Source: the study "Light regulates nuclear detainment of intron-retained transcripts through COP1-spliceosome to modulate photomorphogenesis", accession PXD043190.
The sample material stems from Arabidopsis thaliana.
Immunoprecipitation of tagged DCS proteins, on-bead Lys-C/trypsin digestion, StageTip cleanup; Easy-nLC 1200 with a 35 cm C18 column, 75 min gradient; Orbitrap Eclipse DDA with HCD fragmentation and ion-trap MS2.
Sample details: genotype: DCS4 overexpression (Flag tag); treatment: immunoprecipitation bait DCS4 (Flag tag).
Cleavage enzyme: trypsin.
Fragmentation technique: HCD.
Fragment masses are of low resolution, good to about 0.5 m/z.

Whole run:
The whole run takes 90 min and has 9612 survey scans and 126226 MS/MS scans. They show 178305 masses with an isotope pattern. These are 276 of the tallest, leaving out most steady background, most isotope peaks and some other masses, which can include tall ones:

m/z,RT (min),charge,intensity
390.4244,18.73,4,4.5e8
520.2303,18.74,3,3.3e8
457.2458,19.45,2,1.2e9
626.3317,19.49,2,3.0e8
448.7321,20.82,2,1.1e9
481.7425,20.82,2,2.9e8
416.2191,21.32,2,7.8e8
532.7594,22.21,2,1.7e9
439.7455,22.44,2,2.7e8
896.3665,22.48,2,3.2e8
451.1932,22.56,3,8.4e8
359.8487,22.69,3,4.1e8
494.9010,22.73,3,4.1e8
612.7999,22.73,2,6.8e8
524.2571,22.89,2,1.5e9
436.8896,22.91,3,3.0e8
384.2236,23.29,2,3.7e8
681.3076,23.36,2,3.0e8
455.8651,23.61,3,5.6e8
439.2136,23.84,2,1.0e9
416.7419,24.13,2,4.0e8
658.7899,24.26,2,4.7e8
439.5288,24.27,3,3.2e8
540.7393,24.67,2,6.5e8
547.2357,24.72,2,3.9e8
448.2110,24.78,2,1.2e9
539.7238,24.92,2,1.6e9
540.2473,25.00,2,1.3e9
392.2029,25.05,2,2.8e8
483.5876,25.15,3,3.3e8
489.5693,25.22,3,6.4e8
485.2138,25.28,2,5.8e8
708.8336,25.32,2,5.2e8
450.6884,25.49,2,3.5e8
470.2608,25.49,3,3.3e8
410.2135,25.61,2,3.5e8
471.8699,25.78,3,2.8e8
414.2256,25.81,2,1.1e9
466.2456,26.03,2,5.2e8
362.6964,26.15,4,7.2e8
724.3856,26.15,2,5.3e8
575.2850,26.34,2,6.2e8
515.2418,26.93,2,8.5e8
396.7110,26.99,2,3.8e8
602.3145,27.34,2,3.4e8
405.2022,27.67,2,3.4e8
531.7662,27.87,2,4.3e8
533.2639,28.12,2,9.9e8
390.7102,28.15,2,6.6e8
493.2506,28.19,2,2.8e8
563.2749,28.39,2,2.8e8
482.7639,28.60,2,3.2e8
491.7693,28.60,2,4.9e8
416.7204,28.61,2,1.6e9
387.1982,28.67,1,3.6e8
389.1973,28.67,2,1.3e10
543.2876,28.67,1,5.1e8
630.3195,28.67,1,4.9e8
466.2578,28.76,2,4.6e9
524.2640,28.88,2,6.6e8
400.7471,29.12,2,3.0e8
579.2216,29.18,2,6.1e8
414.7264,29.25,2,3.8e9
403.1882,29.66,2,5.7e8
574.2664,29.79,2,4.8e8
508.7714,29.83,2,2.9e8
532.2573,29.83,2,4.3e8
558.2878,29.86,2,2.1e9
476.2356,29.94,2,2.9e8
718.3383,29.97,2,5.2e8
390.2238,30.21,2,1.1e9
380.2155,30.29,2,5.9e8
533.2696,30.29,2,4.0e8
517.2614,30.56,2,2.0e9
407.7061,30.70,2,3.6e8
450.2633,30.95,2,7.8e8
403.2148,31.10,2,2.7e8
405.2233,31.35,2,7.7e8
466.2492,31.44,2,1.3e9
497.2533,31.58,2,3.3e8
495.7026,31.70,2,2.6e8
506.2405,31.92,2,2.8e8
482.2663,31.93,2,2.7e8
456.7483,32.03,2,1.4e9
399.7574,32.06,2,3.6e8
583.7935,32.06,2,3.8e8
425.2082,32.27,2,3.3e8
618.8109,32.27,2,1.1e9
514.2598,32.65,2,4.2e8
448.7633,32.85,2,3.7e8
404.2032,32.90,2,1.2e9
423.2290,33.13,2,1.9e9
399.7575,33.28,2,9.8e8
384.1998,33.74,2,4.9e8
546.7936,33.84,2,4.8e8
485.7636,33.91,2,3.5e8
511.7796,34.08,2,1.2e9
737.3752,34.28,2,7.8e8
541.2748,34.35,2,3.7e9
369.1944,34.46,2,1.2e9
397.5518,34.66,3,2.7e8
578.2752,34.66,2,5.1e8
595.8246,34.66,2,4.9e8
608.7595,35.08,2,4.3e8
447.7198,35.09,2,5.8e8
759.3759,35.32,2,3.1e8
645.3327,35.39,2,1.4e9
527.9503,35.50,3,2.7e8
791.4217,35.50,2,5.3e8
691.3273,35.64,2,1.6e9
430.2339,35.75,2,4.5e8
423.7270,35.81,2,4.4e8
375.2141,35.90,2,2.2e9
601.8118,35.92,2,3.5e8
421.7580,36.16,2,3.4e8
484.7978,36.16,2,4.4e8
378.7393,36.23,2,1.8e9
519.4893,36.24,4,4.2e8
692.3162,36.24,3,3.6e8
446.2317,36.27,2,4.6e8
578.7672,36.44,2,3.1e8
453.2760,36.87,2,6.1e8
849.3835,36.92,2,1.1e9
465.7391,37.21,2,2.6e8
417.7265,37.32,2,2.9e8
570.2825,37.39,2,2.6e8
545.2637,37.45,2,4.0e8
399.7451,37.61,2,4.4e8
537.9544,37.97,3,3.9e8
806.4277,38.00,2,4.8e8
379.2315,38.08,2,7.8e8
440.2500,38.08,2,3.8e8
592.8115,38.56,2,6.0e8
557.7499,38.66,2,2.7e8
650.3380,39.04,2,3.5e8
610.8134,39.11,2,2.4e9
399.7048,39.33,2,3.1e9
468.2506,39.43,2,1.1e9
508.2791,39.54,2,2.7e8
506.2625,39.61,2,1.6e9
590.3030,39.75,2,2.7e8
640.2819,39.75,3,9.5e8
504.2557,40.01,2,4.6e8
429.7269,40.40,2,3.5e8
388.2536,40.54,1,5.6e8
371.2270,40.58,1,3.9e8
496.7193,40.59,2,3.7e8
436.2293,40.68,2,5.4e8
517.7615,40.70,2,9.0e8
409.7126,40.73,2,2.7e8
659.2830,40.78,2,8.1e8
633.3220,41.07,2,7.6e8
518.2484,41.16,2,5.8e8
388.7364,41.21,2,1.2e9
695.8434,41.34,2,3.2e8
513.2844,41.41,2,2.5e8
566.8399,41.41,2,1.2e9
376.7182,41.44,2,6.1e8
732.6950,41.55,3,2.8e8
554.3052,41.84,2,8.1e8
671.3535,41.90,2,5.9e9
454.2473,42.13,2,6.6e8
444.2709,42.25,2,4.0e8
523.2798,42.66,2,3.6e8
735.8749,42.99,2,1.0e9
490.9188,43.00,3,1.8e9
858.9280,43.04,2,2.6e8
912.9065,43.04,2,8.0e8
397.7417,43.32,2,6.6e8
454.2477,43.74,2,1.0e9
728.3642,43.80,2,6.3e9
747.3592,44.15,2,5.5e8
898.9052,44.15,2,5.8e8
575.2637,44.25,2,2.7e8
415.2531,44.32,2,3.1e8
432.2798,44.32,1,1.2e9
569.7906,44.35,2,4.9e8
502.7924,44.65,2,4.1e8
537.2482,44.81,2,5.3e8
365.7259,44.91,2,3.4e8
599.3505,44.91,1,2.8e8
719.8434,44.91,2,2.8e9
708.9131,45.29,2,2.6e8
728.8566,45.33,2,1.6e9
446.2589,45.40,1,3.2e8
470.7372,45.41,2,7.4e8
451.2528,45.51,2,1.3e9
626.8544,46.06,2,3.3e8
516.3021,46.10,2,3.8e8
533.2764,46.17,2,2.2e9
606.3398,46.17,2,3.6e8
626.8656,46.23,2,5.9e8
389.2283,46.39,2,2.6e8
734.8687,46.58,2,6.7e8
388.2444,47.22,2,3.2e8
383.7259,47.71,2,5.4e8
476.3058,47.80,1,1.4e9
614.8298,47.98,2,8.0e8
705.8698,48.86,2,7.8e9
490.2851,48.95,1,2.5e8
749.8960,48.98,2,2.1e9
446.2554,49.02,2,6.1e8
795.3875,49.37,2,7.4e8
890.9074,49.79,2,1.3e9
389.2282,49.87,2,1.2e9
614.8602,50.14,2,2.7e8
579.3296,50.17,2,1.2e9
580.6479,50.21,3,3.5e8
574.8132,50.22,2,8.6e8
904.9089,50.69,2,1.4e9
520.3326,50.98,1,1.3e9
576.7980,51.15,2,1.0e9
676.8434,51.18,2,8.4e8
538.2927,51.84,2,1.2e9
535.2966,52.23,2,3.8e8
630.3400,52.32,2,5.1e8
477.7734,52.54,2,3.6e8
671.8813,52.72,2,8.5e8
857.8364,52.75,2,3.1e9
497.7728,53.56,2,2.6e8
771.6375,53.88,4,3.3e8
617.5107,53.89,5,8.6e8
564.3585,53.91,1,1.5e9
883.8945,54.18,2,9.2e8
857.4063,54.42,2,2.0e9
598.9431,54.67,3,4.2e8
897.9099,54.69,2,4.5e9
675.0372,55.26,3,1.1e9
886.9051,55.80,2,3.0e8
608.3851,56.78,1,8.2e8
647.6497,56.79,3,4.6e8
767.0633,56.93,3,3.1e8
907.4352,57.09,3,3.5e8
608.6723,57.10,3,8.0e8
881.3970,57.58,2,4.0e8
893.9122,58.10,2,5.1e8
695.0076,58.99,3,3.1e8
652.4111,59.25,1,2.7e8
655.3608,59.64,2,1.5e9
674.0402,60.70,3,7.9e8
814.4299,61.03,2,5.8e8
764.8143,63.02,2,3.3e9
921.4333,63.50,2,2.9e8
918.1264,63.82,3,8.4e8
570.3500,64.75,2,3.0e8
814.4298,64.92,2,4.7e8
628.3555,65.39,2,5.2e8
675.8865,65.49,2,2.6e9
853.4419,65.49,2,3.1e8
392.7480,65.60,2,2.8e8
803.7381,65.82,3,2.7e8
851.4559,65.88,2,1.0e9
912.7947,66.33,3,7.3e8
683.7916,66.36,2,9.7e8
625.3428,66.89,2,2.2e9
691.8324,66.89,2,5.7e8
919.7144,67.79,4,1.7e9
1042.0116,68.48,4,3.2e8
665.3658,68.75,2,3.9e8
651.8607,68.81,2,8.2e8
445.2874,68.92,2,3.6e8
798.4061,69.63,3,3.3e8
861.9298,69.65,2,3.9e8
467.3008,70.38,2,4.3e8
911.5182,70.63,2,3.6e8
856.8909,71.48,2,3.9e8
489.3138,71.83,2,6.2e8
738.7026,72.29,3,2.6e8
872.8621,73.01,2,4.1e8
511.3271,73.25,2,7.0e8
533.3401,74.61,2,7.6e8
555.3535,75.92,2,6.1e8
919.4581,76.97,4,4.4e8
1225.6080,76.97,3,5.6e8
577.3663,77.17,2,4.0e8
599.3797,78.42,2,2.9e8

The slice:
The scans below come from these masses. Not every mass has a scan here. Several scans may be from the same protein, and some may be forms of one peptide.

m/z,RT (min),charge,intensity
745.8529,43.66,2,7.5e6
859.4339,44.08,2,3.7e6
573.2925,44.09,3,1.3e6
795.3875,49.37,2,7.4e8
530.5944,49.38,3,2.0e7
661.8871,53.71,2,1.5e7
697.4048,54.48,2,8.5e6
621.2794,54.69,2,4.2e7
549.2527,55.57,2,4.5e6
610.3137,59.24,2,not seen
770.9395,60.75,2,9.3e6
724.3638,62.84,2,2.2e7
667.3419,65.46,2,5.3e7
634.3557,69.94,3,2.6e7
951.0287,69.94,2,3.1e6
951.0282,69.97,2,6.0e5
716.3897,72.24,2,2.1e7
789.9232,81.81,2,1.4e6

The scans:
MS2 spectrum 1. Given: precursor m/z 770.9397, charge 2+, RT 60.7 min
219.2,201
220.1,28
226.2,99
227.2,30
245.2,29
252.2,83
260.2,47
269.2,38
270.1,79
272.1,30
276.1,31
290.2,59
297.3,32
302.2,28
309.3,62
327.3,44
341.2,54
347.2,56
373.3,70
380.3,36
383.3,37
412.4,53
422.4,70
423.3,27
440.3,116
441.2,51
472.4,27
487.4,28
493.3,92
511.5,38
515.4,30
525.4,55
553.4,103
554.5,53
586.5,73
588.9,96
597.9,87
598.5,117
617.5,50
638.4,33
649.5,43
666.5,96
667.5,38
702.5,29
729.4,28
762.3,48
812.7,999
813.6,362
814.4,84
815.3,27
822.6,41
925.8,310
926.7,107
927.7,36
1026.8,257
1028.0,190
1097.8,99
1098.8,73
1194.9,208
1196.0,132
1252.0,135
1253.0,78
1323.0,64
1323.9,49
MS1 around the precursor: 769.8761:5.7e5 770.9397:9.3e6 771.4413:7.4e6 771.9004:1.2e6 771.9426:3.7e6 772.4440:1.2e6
Peak assignments:
y3 +LLK 373.3
y4 +V 472.4
y5 +N 586.5
y7 +PE 812.7
y8 +L 925.8
y9 +T 1026.8
y10 +A 1097.8
y11 +P 1194.9
y11^2 597.9
y12 +G 1252.0
y13 +A 1323.0
b2 +FA 219.2
b4 +AG 347.2
b6 +PA 515.4
b8 +TL 729.4
b7-H2O 598.5
a6 487.4
y7 iso1 813.6
y8 iso1 926.7
y9 iso1 1028.0
y10 iso1 1098.8
y11 iso1 1196.0
y12 iso1 1253.0
y13 iso1 1323.9
Suggested sequence: FAAGPATLPENVLLK
Match confidence: 0.99

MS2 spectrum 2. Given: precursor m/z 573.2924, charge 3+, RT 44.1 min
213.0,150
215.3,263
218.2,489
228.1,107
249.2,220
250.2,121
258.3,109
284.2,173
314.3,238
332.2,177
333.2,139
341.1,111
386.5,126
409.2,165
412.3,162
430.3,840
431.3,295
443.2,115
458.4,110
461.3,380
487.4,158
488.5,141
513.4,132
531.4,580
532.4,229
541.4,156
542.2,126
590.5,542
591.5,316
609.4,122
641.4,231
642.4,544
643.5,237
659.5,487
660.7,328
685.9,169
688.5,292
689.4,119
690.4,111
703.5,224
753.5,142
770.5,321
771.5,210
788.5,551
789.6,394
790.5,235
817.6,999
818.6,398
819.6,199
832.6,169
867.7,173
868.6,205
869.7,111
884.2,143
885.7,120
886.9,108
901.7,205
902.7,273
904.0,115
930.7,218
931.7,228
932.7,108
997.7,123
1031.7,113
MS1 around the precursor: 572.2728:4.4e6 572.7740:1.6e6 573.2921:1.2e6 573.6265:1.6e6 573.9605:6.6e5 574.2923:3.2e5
Peak assignments:
y2 +AK 218.2
y4 +PD 430.3
y5 +T 531.4
y6 +Q 659.5
y7 +E 788.5
y8 +L 901.7
b2 +KV 228.1
b6 688.5
b7 +E 817.6
b7^2 409.2
b8 +L 930.7
y5-H2O 513.4
y6-H2O 641.4
b5-H2O 541.4
b4 or y4-H2O 412.3
y4 iso1 431.3
y5 iso1 532.4
b6 iso1 689.4
b7 iso1 818.6
Suggested sequence: KVPSFEELEQTPDAK
Match confidence: 0.99

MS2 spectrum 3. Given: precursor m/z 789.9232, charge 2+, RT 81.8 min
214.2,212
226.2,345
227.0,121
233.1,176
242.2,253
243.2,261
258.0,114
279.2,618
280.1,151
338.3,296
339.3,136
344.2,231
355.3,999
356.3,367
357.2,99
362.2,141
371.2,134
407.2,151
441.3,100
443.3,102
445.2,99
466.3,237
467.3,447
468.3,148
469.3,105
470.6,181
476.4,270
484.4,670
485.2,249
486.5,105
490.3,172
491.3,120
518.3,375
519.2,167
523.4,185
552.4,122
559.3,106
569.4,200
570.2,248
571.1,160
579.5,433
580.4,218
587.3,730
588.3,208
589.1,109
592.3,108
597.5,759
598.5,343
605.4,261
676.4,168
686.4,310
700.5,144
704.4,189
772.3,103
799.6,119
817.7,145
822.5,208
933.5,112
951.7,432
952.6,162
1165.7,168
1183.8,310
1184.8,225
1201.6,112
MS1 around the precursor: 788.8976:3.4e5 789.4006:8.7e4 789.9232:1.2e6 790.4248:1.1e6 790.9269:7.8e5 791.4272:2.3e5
Peak assignments:
y2 +LF 279.2
b2 +QL 242.2
b3 +L 355.3
b4 +E 484.4
b5 +I 597.5
b7 +PQ 822.5
b8 +E 951.7
b10 +YS 1201.6
b3-NH3 338.3
b4-H2O 466.3
b4-NH3 467.3
b6-H2O 676.4
b8-H2O 933.5
a2 214.2
a5 569.4
b4-NH3 iso1 468.3
b4 iso1 485.2
b5 iso1 598.5
b8 iso1 952.6
Suggested sequence: QLLEIPQEYSVLF
Match confidence: 0.99

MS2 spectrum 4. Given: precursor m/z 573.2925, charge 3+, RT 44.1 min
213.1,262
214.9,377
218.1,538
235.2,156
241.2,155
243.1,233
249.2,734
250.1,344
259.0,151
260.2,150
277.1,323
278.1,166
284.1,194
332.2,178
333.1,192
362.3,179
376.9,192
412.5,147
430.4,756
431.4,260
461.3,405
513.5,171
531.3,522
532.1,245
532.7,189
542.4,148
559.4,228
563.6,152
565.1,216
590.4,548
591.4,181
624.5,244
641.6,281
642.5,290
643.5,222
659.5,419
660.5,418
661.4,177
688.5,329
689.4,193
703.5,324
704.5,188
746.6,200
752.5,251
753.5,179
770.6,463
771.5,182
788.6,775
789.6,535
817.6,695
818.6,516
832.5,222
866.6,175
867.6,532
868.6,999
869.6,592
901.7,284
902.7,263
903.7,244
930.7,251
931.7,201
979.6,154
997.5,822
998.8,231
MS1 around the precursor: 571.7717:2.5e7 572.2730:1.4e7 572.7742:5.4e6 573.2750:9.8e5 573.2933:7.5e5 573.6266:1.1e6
Same precursor as scan 2 and at about the same time. Recurring here: that scan's b7, b8, y2, y4, y5, y6, y7 and y8.
Peak assignments:
y2 +AK 218.1
y4 +PD 430.4
y5 +T 531.3
y6 +Q 659.5
y7 +E 788.6
y8 +L 901.7
b4 412.5
b5 +F 559.4
b6 +E 688.5
b7 +E 817.6
b8 +L 930.7
y6-NH3 642.5
b5-NH3 542.4
y4 iso1 431.4
y5 iso1 532.1
b6 iso1 689.4
Suggested sequence: KVPSFEELEQTPDAK
Match confidence: 0.99

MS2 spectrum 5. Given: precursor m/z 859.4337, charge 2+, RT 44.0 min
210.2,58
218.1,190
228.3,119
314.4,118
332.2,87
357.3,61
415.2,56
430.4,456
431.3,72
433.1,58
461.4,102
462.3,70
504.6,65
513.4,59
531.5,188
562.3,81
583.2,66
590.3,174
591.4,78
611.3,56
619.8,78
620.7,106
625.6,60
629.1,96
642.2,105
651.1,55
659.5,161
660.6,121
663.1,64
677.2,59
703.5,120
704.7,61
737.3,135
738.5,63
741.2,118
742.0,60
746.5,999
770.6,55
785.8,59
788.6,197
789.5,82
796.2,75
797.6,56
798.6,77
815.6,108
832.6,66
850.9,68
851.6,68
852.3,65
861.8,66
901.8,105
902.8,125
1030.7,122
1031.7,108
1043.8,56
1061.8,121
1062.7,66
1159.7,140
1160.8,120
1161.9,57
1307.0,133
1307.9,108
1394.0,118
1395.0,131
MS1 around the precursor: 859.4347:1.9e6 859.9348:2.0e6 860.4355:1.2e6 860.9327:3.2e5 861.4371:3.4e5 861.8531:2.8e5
The same neutral mass as scan 2, at another charge and at about the same time. Recurring here: that scan's b2, y4, y5, y6, y7 and y8.
Peak assignments:
y4 430.4
y5 +T 531.5
y6 +Q 659.5
y7 +E 788.6
y8 +L 901.8
y9 +E 1030.7
y10 +E 1159.7
y11 +F 1307.0
y12 +S 1394.0
b2 +KV 228.3
y5-H2O 513.4
y7-H2O 770.6
b2-H2O 210.2
y4 iso1 431.3
y7 iso1 789.5
y10 iso1 1160.8
y11 iso1 1307.9
Suggested sequence: KVPSFEELEQTPDAK
Match confidence: 0.99

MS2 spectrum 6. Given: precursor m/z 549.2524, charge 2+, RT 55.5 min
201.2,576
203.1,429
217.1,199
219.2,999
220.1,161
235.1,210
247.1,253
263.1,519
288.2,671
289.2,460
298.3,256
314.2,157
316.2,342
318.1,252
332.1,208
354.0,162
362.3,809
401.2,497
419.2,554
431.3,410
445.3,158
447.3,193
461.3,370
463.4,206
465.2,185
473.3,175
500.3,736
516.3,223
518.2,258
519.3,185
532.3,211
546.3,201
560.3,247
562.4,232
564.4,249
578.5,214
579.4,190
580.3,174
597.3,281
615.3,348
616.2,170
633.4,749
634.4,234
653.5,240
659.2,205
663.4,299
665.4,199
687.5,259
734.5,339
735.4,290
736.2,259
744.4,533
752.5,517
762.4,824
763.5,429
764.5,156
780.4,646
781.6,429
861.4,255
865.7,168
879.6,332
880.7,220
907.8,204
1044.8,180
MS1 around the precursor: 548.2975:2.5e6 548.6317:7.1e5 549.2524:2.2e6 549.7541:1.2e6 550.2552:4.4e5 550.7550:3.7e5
Peak assignments:
y2 +VT 219.2
y4 +FV 465.2
b2 +SD 203.1
b3 +D 318.1
b4 +T 419.2
b5 +V 518.2
b6 +D 633.4
b8 +FV 879.6
y4-H2O 447.3
y5-H2O 562.4
b4-H2O 401.2
b5-H2O 500.3
b6-H2O 615.3
b8-H2O 861.4
y7 or b7 780.4
b6-H2O iso1 616.2
b6 iso1 634.4
b8 iso1 880.7
Suggested sequence: SDDTVDFVVT
Match confidence: 0.99

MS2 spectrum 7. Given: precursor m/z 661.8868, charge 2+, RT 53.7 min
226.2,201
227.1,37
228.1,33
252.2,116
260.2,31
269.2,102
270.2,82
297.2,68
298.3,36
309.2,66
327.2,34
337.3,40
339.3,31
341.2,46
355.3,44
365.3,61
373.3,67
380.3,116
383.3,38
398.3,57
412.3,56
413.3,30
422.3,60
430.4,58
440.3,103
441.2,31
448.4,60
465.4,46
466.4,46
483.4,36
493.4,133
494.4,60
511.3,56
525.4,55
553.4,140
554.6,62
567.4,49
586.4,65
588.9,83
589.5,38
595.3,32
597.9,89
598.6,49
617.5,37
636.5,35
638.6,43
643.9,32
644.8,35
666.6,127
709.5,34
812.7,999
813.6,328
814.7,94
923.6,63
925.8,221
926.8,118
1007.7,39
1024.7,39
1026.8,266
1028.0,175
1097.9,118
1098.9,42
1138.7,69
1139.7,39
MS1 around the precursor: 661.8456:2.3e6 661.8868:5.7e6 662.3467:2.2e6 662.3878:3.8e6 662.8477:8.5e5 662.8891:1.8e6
Relative to scan 1, the neutral mass is about 218.11 Da lighter. The peaks in common include scan 1's y3, y5, y7, y8, y9, y10 and y11^2. Shifted by that mass: that scan's b6 to 297.2 (b4 here), b8 to 511.3 (b6 here).
Peak assignments:
y2 +LK 260.2
y3 +L 373.3
y5 +NV 586.4
y7 +PE 812.7
y8 +L 925.8
y9 +T 1026.8
y10 +A 1097.9
y11^2 +P 597.9
b3 +AGP 226.2
b4 +A 297.2
b5 +T 398.3
b6 +L 511.3
b5-H2O 380.3
b6-H2O 493.4
a4 269.2
a6 483.4
a8 709.5
b6-H2O iso1 494.4
y7 iso1 813.6
y8 iso1 926.8
y9 iso1 1028.0
y10 iso1 1098.9
Suggested sequence: AGPATLPENVLLK
Match confidence: 0.99

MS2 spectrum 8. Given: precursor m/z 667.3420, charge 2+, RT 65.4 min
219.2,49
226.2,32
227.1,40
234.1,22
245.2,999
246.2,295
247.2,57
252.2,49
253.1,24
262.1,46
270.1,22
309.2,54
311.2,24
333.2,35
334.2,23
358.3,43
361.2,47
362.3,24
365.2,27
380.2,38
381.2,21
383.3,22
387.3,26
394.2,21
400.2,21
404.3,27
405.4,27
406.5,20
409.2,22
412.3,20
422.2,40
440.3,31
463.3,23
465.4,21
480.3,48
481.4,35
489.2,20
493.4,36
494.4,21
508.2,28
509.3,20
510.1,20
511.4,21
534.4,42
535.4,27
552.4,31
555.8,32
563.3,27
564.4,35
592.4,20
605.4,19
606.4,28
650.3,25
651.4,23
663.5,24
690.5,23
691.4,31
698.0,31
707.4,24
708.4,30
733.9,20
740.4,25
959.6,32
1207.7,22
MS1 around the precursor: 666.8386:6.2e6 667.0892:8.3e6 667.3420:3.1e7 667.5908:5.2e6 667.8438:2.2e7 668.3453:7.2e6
Peak assignments:
y2 +PE 245.2
y3 +L 358.3
b3 +VFN 361.2
b4 +F 508.2
b6 +AA 650.3
b7 +G 707.4
y2-H2O 227.1
b7-NH3 690.5
b10-NH3 959.6
a2 219.2
a3 333.2
a4 480.3
Suggested sequence: VFNFAAGPATLPE
Match confidence: 0.99

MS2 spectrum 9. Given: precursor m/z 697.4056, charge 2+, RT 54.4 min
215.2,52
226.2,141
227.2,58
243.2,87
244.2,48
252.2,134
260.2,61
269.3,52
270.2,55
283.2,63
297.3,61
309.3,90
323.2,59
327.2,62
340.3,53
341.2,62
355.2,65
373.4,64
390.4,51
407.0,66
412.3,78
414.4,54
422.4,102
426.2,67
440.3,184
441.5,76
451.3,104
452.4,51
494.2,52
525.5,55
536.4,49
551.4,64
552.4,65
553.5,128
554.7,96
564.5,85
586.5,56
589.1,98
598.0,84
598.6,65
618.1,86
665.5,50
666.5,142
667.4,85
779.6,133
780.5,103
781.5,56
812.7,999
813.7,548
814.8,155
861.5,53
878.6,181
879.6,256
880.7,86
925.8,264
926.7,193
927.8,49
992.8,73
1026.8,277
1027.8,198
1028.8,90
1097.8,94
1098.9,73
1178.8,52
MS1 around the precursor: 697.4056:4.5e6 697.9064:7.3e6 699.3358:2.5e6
Relative to scan 7, this peptide measures about 71.04 Da heavier. Shared peaks include scan 7's y2, y3, y5, y7, y8, y9, y10 and y11^2. Moved by the same mass: that scan's b3 to 297.3 (b4 here).
Peak assignments:
y2 +LK 260.2
y3 +L 373.4
y5 +NV 586.5
y7 +PE 812.7
y7^2 407.0
y8 +L 925.8
y9 +T 1026.8
y10 +A 1097.8
y11^2 +P 598.0
b4 297.3
y2-NH3 243.2
y11-H2O^2 589.1
b6-H2O 451.3
b7-H2O 564.5
a4 269.3
a5 340.3
y7 iso1 813.7
y8 iso1 926.7
y9 iso1 1027.8
y10 iso1 1098.9
Suggested sequence: AAGPATLPENVLLK
Match confidence: 0.99

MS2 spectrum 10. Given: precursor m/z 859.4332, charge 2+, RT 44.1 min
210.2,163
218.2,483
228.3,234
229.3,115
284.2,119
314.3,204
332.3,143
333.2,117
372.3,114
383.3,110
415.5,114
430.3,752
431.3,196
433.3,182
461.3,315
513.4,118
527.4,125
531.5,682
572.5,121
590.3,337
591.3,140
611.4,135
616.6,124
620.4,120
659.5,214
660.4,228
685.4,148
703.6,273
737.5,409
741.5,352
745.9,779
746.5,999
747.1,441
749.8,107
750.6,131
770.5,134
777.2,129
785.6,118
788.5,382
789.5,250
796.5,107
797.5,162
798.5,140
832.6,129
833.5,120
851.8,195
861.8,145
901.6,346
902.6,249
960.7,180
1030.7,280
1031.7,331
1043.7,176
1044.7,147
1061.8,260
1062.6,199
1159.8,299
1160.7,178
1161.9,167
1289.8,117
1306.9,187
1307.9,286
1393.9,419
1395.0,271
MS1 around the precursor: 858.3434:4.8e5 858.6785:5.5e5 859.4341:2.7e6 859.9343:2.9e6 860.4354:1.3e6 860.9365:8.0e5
The same precursor as scan 5 and at about the same time. Shared peaks include that scan's y5, y6, y7, y8, y9, y10, y11 and y12.
Peak assignments:
y2 +AK 218.2
y4 +PD 430.3
y5 +T 531.5
y6 +Q 659.5
y7 +E 788.5
y8 +L 901.6
y9 +E 1030.7
y10 +E 1159.8
y11 +F 1306.9
y12 +S 1393.9
y13^2 +P 745.9
b2 +KV 228.3
y5-H2O 513.4
y7-H2O 770.5
b2-H2O 210.2
a6 660.4
y4 iso1 431.3
y7 iso1 789.5
y8 iso1 902.6
y10 iso1 1160.7
y12 iso1 1395.0
Suggested sequence: KVPSFEELEQTPDAK
Match confidence: 0.99

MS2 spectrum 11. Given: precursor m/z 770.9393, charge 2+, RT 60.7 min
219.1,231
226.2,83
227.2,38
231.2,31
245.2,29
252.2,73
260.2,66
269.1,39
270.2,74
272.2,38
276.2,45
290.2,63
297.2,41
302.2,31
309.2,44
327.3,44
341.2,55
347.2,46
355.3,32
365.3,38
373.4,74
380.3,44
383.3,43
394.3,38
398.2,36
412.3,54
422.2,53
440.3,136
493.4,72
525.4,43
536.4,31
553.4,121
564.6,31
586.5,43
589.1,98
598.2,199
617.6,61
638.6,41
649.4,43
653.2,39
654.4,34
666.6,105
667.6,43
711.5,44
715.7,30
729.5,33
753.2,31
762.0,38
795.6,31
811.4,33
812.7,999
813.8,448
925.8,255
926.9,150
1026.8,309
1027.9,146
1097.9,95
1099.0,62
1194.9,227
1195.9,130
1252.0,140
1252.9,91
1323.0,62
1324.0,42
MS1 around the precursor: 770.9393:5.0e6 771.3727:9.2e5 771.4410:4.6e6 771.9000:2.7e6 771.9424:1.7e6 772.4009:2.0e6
Same precursor as scan 1 and at about the same time. Recurring here: scan 1's y7, y8, y9, y10, y11, y11^2, y12 and y13.
Peak assignments:
y2 +LK 260.2
y3 +L 373.4
y5 +NV 586.5
y6 +E 715.7
y7 +P 812.7
y8 +L 925.8
y9 +T 1026.8
y10 +A 1097.9
y11 +P 1194.9
y11^2 598.2
y12 +G 1252.0
y13 +A 1323.0
b2 +FA 219.1
b3 +A 290.2
b4 +G 347.2
b8 729.5
y7-NH3 795.6
y11-H2O^2 589.1
b3-H2O 272.2
b8-H2O 711.5
y7 iso1 813.8
y8 iso1 926.9
y9 iso1 1027.9
y10 iso1 1099.0
y11 iso1 1195.9
y12 iso1 1252.9
y13 iso1 1324.0
Suggested sequence: FAAGPATLPENVLLK
Match confidence: 0.99

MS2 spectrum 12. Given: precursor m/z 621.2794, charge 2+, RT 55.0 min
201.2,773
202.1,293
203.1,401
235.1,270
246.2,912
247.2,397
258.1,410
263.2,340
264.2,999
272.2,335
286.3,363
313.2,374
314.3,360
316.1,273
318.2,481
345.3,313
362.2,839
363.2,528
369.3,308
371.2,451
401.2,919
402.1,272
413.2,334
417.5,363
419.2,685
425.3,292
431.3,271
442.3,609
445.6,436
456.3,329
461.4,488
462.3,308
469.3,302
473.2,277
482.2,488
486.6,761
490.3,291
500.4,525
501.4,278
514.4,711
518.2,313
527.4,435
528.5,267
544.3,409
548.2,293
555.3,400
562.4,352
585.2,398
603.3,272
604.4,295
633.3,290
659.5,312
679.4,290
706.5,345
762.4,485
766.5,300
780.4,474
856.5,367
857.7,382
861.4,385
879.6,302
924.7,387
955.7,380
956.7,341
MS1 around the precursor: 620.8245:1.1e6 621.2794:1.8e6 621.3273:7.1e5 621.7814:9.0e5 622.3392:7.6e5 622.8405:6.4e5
Against scan 6, the neutral mass is about 144.05 Da heavier. The peaks in common include scan 6's b2, b3, b4, b5 and b6.
Peak assignments:
y3 +TGS 264.2
y5 +VV 462.3
b2 +SD 203.1
b3 +D 318.2
b4 +T 419.2
b5 +V 518.2
b6 +D 633.3
b7 +F 780.4
b4-H2O 401.2
a5 490.3
b4-H2O iso1 402.1
Suggested sequence: SDDTVDFVVTGS
Match confidence: 0.99

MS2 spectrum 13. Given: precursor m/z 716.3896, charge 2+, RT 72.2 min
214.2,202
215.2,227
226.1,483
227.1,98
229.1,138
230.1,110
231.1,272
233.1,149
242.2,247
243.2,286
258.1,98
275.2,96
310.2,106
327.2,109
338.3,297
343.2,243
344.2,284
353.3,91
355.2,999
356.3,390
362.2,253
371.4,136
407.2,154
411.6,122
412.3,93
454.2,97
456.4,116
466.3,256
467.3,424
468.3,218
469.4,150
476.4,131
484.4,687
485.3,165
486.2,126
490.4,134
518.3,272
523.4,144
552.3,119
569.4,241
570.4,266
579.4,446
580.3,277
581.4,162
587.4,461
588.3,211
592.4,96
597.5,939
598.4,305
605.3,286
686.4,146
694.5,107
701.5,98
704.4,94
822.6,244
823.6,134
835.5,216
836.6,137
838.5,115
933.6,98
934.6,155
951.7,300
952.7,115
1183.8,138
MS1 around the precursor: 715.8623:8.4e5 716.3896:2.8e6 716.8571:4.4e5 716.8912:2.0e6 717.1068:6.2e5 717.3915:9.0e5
Against scan 3, the neutral mass is about 147.07 Da lighter. Recurring here: that scan's b2, b3, b4, b5, b7 and b8.
Peak assignments:
y2 +VL 231.1
y7 835.5
b2 +QL 242.2
b3 +L 355.2
b4 +E 484.4
b5 +I 597.5
b6 +P 694.5
b7 +Q 822.6
b8 +E 951.7
y5-H2O 592.4
b3-NH3 338.3
b4-H2O 466.3
b4-NH3 467.3
b5-H2O 579.4
b8-H2O 933.6
b8-NH3 934.6
b10-H2O 1183.8
a2 214.2
a3 327.2
a4 456.4
a5 569.4
b4 iso1 485.3
b5 iso1 598.4
b7 iso1 823.6
y7 iso1 836.6
b8 iso1 952.7
Suggested sequence: QLLEIPQEYSVL
Match confidence: 0.99

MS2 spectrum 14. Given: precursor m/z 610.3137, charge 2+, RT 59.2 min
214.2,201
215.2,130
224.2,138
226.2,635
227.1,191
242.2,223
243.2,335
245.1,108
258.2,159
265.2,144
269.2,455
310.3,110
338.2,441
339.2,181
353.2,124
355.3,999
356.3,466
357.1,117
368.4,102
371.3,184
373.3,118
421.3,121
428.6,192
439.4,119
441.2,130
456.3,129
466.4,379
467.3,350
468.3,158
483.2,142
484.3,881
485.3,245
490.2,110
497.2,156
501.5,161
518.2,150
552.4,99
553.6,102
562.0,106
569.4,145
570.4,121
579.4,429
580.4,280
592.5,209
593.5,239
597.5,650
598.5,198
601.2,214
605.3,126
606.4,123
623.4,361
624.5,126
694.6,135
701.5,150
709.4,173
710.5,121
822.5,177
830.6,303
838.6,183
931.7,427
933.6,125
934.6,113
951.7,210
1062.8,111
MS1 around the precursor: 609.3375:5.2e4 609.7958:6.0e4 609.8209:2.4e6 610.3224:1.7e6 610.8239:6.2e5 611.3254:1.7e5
Relative to scan 13, this peptide measures about 212.15 Da lighter. Recurring here: scan 13's b2, b3, b4, b5, b6, b7 and b8. Moved by the same mass: scan 13's y7 to 623.4 (y5 here).
Peak assignments:
y2 +YS 269.2
y5 +PQE 623.4
b2 +QL 242.2
b3 +L 355.3
b4 +E 484.3
b5 +I 597.5
b6 +P 694.6
b7 +Q 822.5
b8 +E 951.7
y5-H2O 605.3
b2-H2O 224.2
b3-NH3 338.2
b4-H2O 466.4
b5-H2O 579.4
b8-H2O 933.6
a2 214.2
a4 456.3
a5 569.4
parent-H2O^2 601.2
b4 iso1 485.3
b5 iso1 598.5
y5 iso1 624.5
Suggested sequence: QLLEIPQEYS
Match confidence: 0.99

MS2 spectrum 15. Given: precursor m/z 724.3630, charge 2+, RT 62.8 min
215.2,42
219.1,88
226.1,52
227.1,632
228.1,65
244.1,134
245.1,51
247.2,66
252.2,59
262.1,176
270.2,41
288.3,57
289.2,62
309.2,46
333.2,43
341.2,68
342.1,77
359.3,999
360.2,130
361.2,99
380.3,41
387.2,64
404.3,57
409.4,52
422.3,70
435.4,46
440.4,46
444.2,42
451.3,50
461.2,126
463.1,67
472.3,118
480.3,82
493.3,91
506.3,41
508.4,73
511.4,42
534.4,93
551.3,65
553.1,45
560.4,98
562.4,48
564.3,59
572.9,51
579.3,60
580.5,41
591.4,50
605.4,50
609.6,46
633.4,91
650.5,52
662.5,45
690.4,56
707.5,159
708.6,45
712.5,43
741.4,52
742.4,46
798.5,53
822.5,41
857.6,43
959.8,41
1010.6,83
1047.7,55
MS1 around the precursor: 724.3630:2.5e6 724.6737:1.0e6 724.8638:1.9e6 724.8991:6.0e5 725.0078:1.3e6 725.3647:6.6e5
Against scan 8, the neutral mass is about 114.04 Da heavier. The peaks in common include scan 8's b3, b4, b6 and b7. Shifted by that mass: scan 8's y2 to 359.3 (y3 here), y3 to 472.3 (y4 here).
Peak assignments:
y2 +EN 262.1
y3 +P 359.3
y4 +L 472.3
y7 +PAT 741.4
y8 +G 798.5
b2 +VF 247.2
b3 +N 361.2
b4 +F 508.4
b5 +A 579.3
b6 +A 650.5
b7 +G 707.5
y2-H2O 244.1
y3-H2O 341.2
y3-NH3 342.1
b5-NH3 562.4
b6-NH3 633.4
b7-NH3 690.4
b9-H2O 857.6
a2 219.1
a3 333.2
a4 480.3
a5 551.3
y3 iso1 360.2
b7 iso1 708.6
Suggested sequence: VFNFAAGPATLPEN
Match confidence: 0.99

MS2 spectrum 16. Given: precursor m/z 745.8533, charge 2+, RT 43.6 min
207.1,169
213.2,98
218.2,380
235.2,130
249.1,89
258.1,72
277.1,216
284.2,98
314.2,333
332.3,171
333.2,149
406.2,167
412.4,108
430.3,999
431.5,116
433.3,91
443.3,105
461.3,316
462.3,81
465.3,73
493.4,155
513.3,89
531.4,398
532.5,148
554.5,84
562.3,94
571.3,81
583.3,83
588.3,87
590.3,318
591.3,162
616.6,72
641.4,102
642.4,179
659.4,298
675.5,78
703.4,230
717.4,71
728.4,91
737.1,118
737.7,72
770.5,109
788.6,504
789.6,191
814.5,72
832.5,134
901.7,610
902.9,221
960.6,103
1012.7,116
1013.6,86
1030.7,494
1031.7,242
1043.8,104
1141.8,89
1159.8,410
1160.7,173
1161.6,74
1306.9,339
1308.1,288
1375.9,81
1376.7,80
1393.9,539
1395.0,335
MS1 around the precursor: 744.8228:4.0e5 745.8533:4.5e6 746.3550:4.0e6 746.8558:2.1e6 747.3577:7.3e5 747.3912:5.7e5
Against scan 10, this peptide measures about 227.16 Da lighter. Recurring here: that scan's y5, y6, y7, y8, y9, y10, y11 and y12.
Peak assignments:
y2 +AK 218.2
y4 +PD 430.3
y5 +T 531.4
y6 +Q 659.4
y7 +E 788.6
y8 +L 901.7
y9 +E 1030.7
y10 +E 1159.8
y11 +F 1306.9
y12 +S 1393.9
b3 +PSF 332.3
b4 +E 461.3
b5 +E 590.3
b6 +L 703.4
b7 +E 832.5
b8 +Q 960.6
y4-H2O 412.4
y6-H2O 641.4
y6-NH3 642.4
y7-H2O 770.5
y9-H2O 1012.7
b3-H2O 314.2
b4-H2O 443.3
b7-H2O 814.5
a4 433.3
a5 562.3
a6 675.5
parent-H2O^2 737.1
y4 iso1 431.5
b4 iso1 462.3
y5 iso1 532.5
b5 iso1 591.3
y7 iso1 789.6
y8 iso1 902.9
y9-H2O iso1 1013.6
y9 iso1 1031.7
y10 iso1 1160.7
y12 iso1 1395.0
Suggested sequence: PSFEELEQTPDAK
Match confidence: 0.99

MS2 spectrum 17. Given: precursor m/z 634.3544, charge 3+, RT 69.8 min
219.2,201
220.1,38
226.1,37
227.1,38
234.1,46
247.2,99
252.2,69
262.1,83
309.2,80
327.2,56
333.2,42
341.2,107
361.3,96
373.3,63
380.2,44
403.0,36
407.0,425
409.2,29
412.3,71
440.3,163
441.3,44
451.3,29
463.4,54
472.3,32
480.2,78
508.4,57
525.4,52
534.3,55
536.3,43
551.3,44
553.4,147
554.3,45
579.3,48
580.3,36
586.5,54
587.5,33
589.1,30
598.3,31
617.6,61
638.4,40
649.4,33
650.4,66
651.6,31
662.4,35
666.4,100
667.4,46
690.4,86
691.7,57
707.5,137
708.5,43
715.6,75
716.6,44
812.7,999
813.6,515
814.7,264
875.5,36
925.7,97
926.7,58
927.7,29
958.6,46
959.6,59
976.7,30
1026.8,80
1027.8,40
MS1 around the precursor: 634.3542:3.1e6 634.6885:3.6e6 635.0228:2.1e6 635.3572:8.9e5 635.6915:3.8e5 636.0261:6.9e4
Against scan 1, this peptide measures about 360.18 Da heavier. Recurring here: that scan's y3, y5, y7, y8 and y9. Moved by the same mass: scan 1's b2 to 579.3 (b5 here), b4 to 707.5 (b7 here), b6 to 875.5 (b9 here).
Peak assignments:
y3 +LLK 373.3
y5 +NV 586.5
y7 +PE 812.7
y7^2 407.0
y8 +L 925.7
y9 +T 1026.8
b2 +VF 247.2
b3 +N 361.3
b4 +F 508.4
b5 +A 579.3
b6 +A 650.4
b7 +G 707.5
b9 +PA 875.5
b10 +T 976.7
b7-NH3 690.4
b10-H2O 958.6
a2 219.2
a3 333.2
b6 iso1 651.6
b7 iso1 708.5
y7 iso1 813.6
y8 iso1 926.7
y9 iso1 1027.8
Suggested sequence: VFNFAAGPATLPENVLLK
Match confidence: 0.99

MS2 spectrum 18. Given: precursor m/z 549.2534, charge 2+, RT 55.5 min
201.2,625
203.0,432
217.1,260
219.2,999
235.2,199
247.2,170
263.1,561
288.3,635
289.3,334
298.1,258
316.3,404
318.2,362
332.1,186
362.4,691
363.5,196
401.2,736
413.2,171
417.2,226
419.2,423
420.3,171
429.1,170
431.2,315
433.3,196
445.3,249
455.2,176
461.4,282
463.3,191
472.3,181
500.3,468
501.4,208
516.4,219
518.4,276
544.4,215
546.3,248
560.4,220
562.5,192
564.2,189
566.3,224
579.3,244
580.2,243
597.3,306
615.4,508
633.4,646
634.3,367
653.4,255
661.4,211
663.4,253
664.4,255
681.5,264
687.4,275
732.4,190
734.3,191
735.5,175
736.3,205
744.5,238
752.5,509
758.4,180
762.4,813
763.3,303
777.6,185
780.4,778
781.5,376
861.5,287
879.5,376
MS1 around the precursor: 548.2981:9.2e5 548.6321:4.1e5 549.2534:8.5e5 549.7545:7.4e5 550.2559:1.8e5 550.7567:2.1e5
Same precursor as scan 6 and at about the same time. Recurring here: that scan's b2, b4, b5, b6, b8 and y2.
Peak assignments:
y2 +VT 219.2
y3 +V 318.2
y7 780.4
b2 +SD 203.0
b4 +DT 419.2
b5 +V 518.4
b6 +D 633.4
b8 +FV 879.5
y6-H2O 661.4
b4-H2O 401.2
b5-H2O 500.3
b8-H2O 861.5
b5-H2O iso1 501.4
y7 iso1 781.5
Suggested sequence: SDDTVDFVVT
Match confidence: 0.99

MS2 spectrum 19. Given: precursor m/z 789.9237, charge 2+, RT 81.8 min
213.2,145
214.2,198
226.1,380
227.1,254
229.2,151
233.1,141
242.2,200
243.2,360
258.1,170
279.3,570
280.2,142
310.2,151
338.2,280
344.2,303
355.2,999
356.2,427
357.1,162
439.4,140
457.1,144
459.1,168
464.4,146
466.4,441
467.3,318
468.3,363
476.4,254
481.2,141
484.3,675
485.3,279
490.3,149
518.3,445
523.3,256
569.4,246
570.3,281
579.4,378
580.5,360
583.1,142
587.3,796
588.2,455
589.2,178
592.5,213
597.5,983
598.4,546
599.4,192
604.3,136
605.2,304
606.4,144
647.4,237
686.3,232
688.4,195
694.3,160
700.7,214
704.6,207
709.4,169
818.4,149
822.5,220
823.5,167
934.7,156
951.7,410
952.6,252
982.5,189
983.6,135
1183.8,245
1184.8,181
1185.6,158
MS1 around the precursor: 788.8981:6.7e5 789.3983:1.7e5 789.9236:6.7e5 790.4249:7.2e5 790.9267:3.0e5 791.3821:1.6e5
The same precursor as scan 3 and at about the same time. Shared peaks include scan 3's b2, b3, b4, b5, b7, b8 and y2.
Peak assignments:
y2 +LF 279.3
y8 982.5
b2 +QL 242.2
b3 +L 355.2
b4 +E 484.3
b5 +I 597.5
b7 +PQ 822.5
b8 +E 951.7
b3-NH3 338.2
b4-H2O 466.4
b5-H2O 579.4
b10-H2O 1183.8
a2 214.2
a5 569.4
b4 iso1 485.3
b8 iso1 952.6
y8 iso1 983.6
b10-H2O iso1 1184.8
Suggested sequence: QLLEIPQEYSVLF
Match confidence: 0.99

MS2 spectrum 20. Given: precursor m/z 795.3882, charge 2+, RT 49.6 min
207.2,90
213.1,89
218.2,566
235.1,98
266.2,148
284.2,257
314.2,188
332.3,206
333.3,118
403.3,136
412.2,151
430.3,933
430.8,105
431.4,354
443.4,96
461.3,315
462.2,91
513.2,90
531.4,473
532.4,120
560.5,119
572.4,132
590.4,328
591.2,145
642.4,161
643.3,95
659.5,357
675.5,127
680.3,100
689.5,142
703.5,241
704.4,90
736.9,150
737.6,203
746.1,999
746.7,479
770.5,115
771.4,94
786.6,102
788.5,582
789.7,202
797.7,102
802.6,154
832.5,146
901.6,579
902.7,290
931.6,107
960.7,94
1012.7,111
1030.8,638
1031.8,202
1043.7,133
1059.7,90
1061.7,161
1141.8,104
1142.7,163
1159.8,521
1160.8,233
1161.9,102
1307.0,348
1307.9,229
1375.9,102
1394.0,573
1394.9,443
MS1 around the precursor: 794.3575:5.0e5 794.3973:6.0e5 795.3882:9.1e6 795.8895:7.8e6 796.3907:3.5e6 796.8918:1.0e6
Against scan 16, the neutral mass is about 99.07 Da heavier. The peaks in common include that scan's y5, y6, y7, y8, y9, y10, y11 and y12. Moved by the same mass: that scan's b4 to 560.5 (b5 here), b5 to 689.5 (b6 here), b6 to 802.6 (b7 here), b7 to 931.6 (b8 here), b8 to 1059.7 (b9 here).
Peak assignments:
y2 +AK 218.2
y4 +PD 430.3
y5 +T 531.4
y6 +Q 659.5
y7 +E 788.5
y8 +L 901.6
y9 +E 1030.8
y10 +E 1159.8
y11 +F 1307.0
y12 +S 1394.0
y13^2 +P 746.1
b3 +VPS 284.2
b5 +FE 560.5
b6 +E 689.5
b7 +L 802.6
b8 +E 931.6
b9 +Q 1059.7
y7-H2O 770.5
y9-H2O 1012.7
y10-H2O 1141.8
y12-H2O 1375.9
b3-H2O 266.2
a4 403.3
b10-H2O or y10-NH3 1142.7
parent-H2O^2 786.6
y7 iso1 789.7
y8 iso1 902.7
y9 iso1 1031.8
y11 iso1 1307.9
y12 iso1 1394.9
Suggested sequence: VPSFEELEQTPDAK
Match confidence: 0.99

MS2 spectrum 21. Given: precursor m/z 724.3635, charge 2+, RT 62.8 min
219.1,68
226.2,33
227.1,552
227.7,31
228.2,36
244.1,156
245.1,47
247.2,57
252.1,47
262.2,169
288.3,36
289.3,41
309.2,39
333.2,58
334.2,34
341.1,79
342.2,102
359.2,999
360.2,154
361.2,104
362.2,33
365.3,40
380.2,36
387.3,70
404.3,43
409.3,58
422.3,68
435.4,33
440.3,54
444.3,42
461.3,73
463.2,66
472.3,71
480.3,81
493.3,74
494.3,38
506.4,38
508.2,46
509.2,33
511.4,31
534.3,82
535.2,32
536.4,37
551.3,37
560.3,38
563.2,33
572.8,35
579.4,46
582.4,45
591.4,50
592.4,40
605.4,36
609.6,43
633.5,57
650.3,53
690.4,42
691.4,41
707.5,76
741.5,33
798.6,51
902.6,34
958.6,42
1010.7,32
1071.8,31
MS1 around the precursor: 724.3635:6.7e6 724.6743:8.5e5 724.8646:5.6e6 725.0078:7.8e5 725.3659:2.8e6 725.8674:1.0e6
The same precursor as scan 15 and at about the same time. Recurring here: that scan's b4, b5, b6, b7, y2, y3, y4 and y7.
Peak assignments:
y2 +EN 262.2
y3 +P 359.2
y4 +L 472.3
y7 +PAT 741.5
b2 +VF 247.2
b4 +NF 508.2
b5 +A 579.4
b6 +A 650.3
b7 +G 707.5
y2-H2O 244.1
y3-NH3 342.2
b7-NH3 690.4
b10-H2O 958.6
a2 219.1
a3 333.2
a4 480.3
a5 551.3
y3 iso1 360.2
Suggested sequence: VFNFAAGPATLPEN
Match confidence: 0.99

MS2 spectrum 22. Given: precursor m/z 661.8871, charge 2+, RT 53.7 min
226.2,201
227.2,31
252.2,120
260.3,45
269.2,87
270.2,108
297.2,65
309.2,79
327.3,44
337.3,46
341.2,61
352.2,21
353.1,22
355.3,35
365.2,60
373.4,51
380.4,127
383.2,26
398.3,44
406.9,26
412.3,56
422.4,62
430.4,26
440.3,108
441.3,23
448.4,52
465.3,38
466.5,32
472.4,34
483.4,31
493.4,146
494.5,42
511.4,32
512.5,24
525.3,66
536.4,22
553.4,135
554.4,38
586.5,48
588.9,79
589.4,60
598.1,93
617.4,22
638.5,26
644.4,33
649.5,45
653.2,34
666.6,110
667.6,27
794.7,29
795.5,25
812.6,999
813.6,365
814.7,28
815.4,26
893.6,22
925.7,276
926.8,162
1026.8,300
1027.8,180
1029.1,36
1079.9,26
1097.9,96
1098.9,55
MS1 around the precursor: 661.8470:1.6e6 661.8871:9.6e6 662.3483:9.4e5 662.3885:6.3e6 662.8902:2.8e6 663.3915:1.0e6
Same precursor as scan 7 and at about the same time. Shared peaks include scan 7's y2, y3, y5, y7, y8, y9, y10 and y11^2.
Peak assignments:
y2 +LK 260.3
y3 +L 373.4
y4 +V 472.4
y5 +N 586.5
y7 +PE 812.6
y8 +L 925.7
y9 +T 1026.8
y10 +A 1097.9
y11^2 +P 598.1
b3 +AGP 226.2
b4 +A 297.2
b5 +T 398.3
b6 +L 511.4
y7-H2O 794.7
y10-H2O 1079.9
b5-H2O 380.4
b6-H2O 493.4
a4 269.2
b6-H2O iso1 494.5
y7 iso1 813.6
y8 iso1 926.8
y9 iso1 1027.8
y10 iso1 1098.9
Suggested sequence: AGPATLPENVLLK
Match confidence: 0.99

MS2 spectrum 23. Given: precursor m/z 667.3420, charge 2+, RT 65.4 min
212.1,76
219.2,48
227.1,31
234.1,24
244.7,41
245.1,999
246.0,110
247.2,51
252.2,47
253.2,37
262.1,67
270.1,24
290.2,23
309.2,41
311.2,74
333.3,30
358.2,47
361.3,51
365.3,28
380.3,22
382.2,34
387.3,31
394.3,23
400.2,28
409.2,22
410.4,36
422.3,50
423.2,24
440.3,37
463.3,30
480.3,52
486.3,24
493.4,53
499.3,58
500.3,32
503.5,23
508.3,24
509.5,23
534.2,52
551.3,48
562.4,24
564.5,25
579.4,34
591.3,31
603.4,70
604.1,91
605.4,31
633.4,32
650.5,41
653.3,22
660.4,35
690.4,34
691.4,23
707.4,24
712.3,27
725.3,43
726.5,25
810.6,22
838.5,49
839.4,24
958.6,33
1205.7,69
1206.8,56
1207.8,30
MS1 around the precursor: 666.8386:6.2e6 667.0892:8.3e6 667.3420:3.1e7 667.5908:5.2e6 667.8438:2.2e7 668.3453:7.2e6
The same precursor as scan 8 and at about the same time. Recurring here: that scan's b3, b4, b6, b7, y2 and y3.
Peak assignments:
y2 +PE 245.1
y3 +L 358.2
b2 +VF 247.2
b3 +N 361.3
b4 +F 508.3
b5 +A 579.4
b6 +A 650.5
b7 +G 707.4
b5-NH3 562.4
b6-NH3 633.4
b7-NH3 690.4
a2 219.2
a3 333.3
a4 480.3
a5 551.3
Suggested sequence: VFNFAAGPATLPE
Match confidence: 0.99

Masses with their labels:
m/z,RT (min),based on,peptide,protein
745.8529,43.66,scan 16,PSFEELEQTPDAK,PSAT1
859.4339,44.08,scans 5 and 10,KVPSFEELEQTPDAK,PSAT1
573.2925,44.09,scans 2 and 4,KVPSFEELEQTPDAK,PSAT1
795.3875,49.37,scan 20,VPSFEELEQTPDAK,PSAT1
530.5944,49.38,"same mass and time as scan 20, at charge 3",VPSFEELEQTPDAK,PSAT1
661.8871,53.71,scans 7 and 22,AGPATLPENVLLK,PSAT1
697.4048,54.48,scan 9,AAGPATLPENVLLK,PSAT1
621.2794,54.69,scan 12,SDDTVDFVVTGS,PSAT1
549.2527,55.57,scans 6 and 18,SDDTVDFVVT,PSAT1
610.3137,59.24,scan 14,QLLEIPQEYS,PSAT1
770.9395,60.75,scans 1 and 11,FAAGPATLPENVLLK,PSAT1
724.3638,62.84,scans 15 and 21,VFNFAAGPATLPEN,PSAT1
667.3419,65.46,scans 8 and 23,VFNFAAGPATLPE,PSAT1
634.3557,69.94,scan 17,VFNFAAGPATLPENVLLK,PSAT1
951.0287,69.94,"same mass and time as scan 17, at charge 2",VFNFAAGPATLPENVLLK,PSAT1
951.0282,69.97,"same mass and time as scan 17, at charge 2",VFNFAAGPATLPENVLLK,PSAT1
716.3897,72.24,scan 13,QLLEIPQEYSVL,PSAT1
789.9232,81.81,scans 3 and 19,QLLEIPQEYSVLF,PSAT1

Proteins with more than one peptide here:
- Scans 1, 2, 3, 4, 5, 6, 7, 8, 9, 10, 11, 12, 13, 14, 15, 16, 17, 18, 19, 20, 21, 22 and 23: 14 peptides of Phosphoserine aminotransferase 1, chloroplastic (PSAT1, Q96255). These scans cover residues 73-90, 128-140, 159-170 and 198-212 of its 430 residues.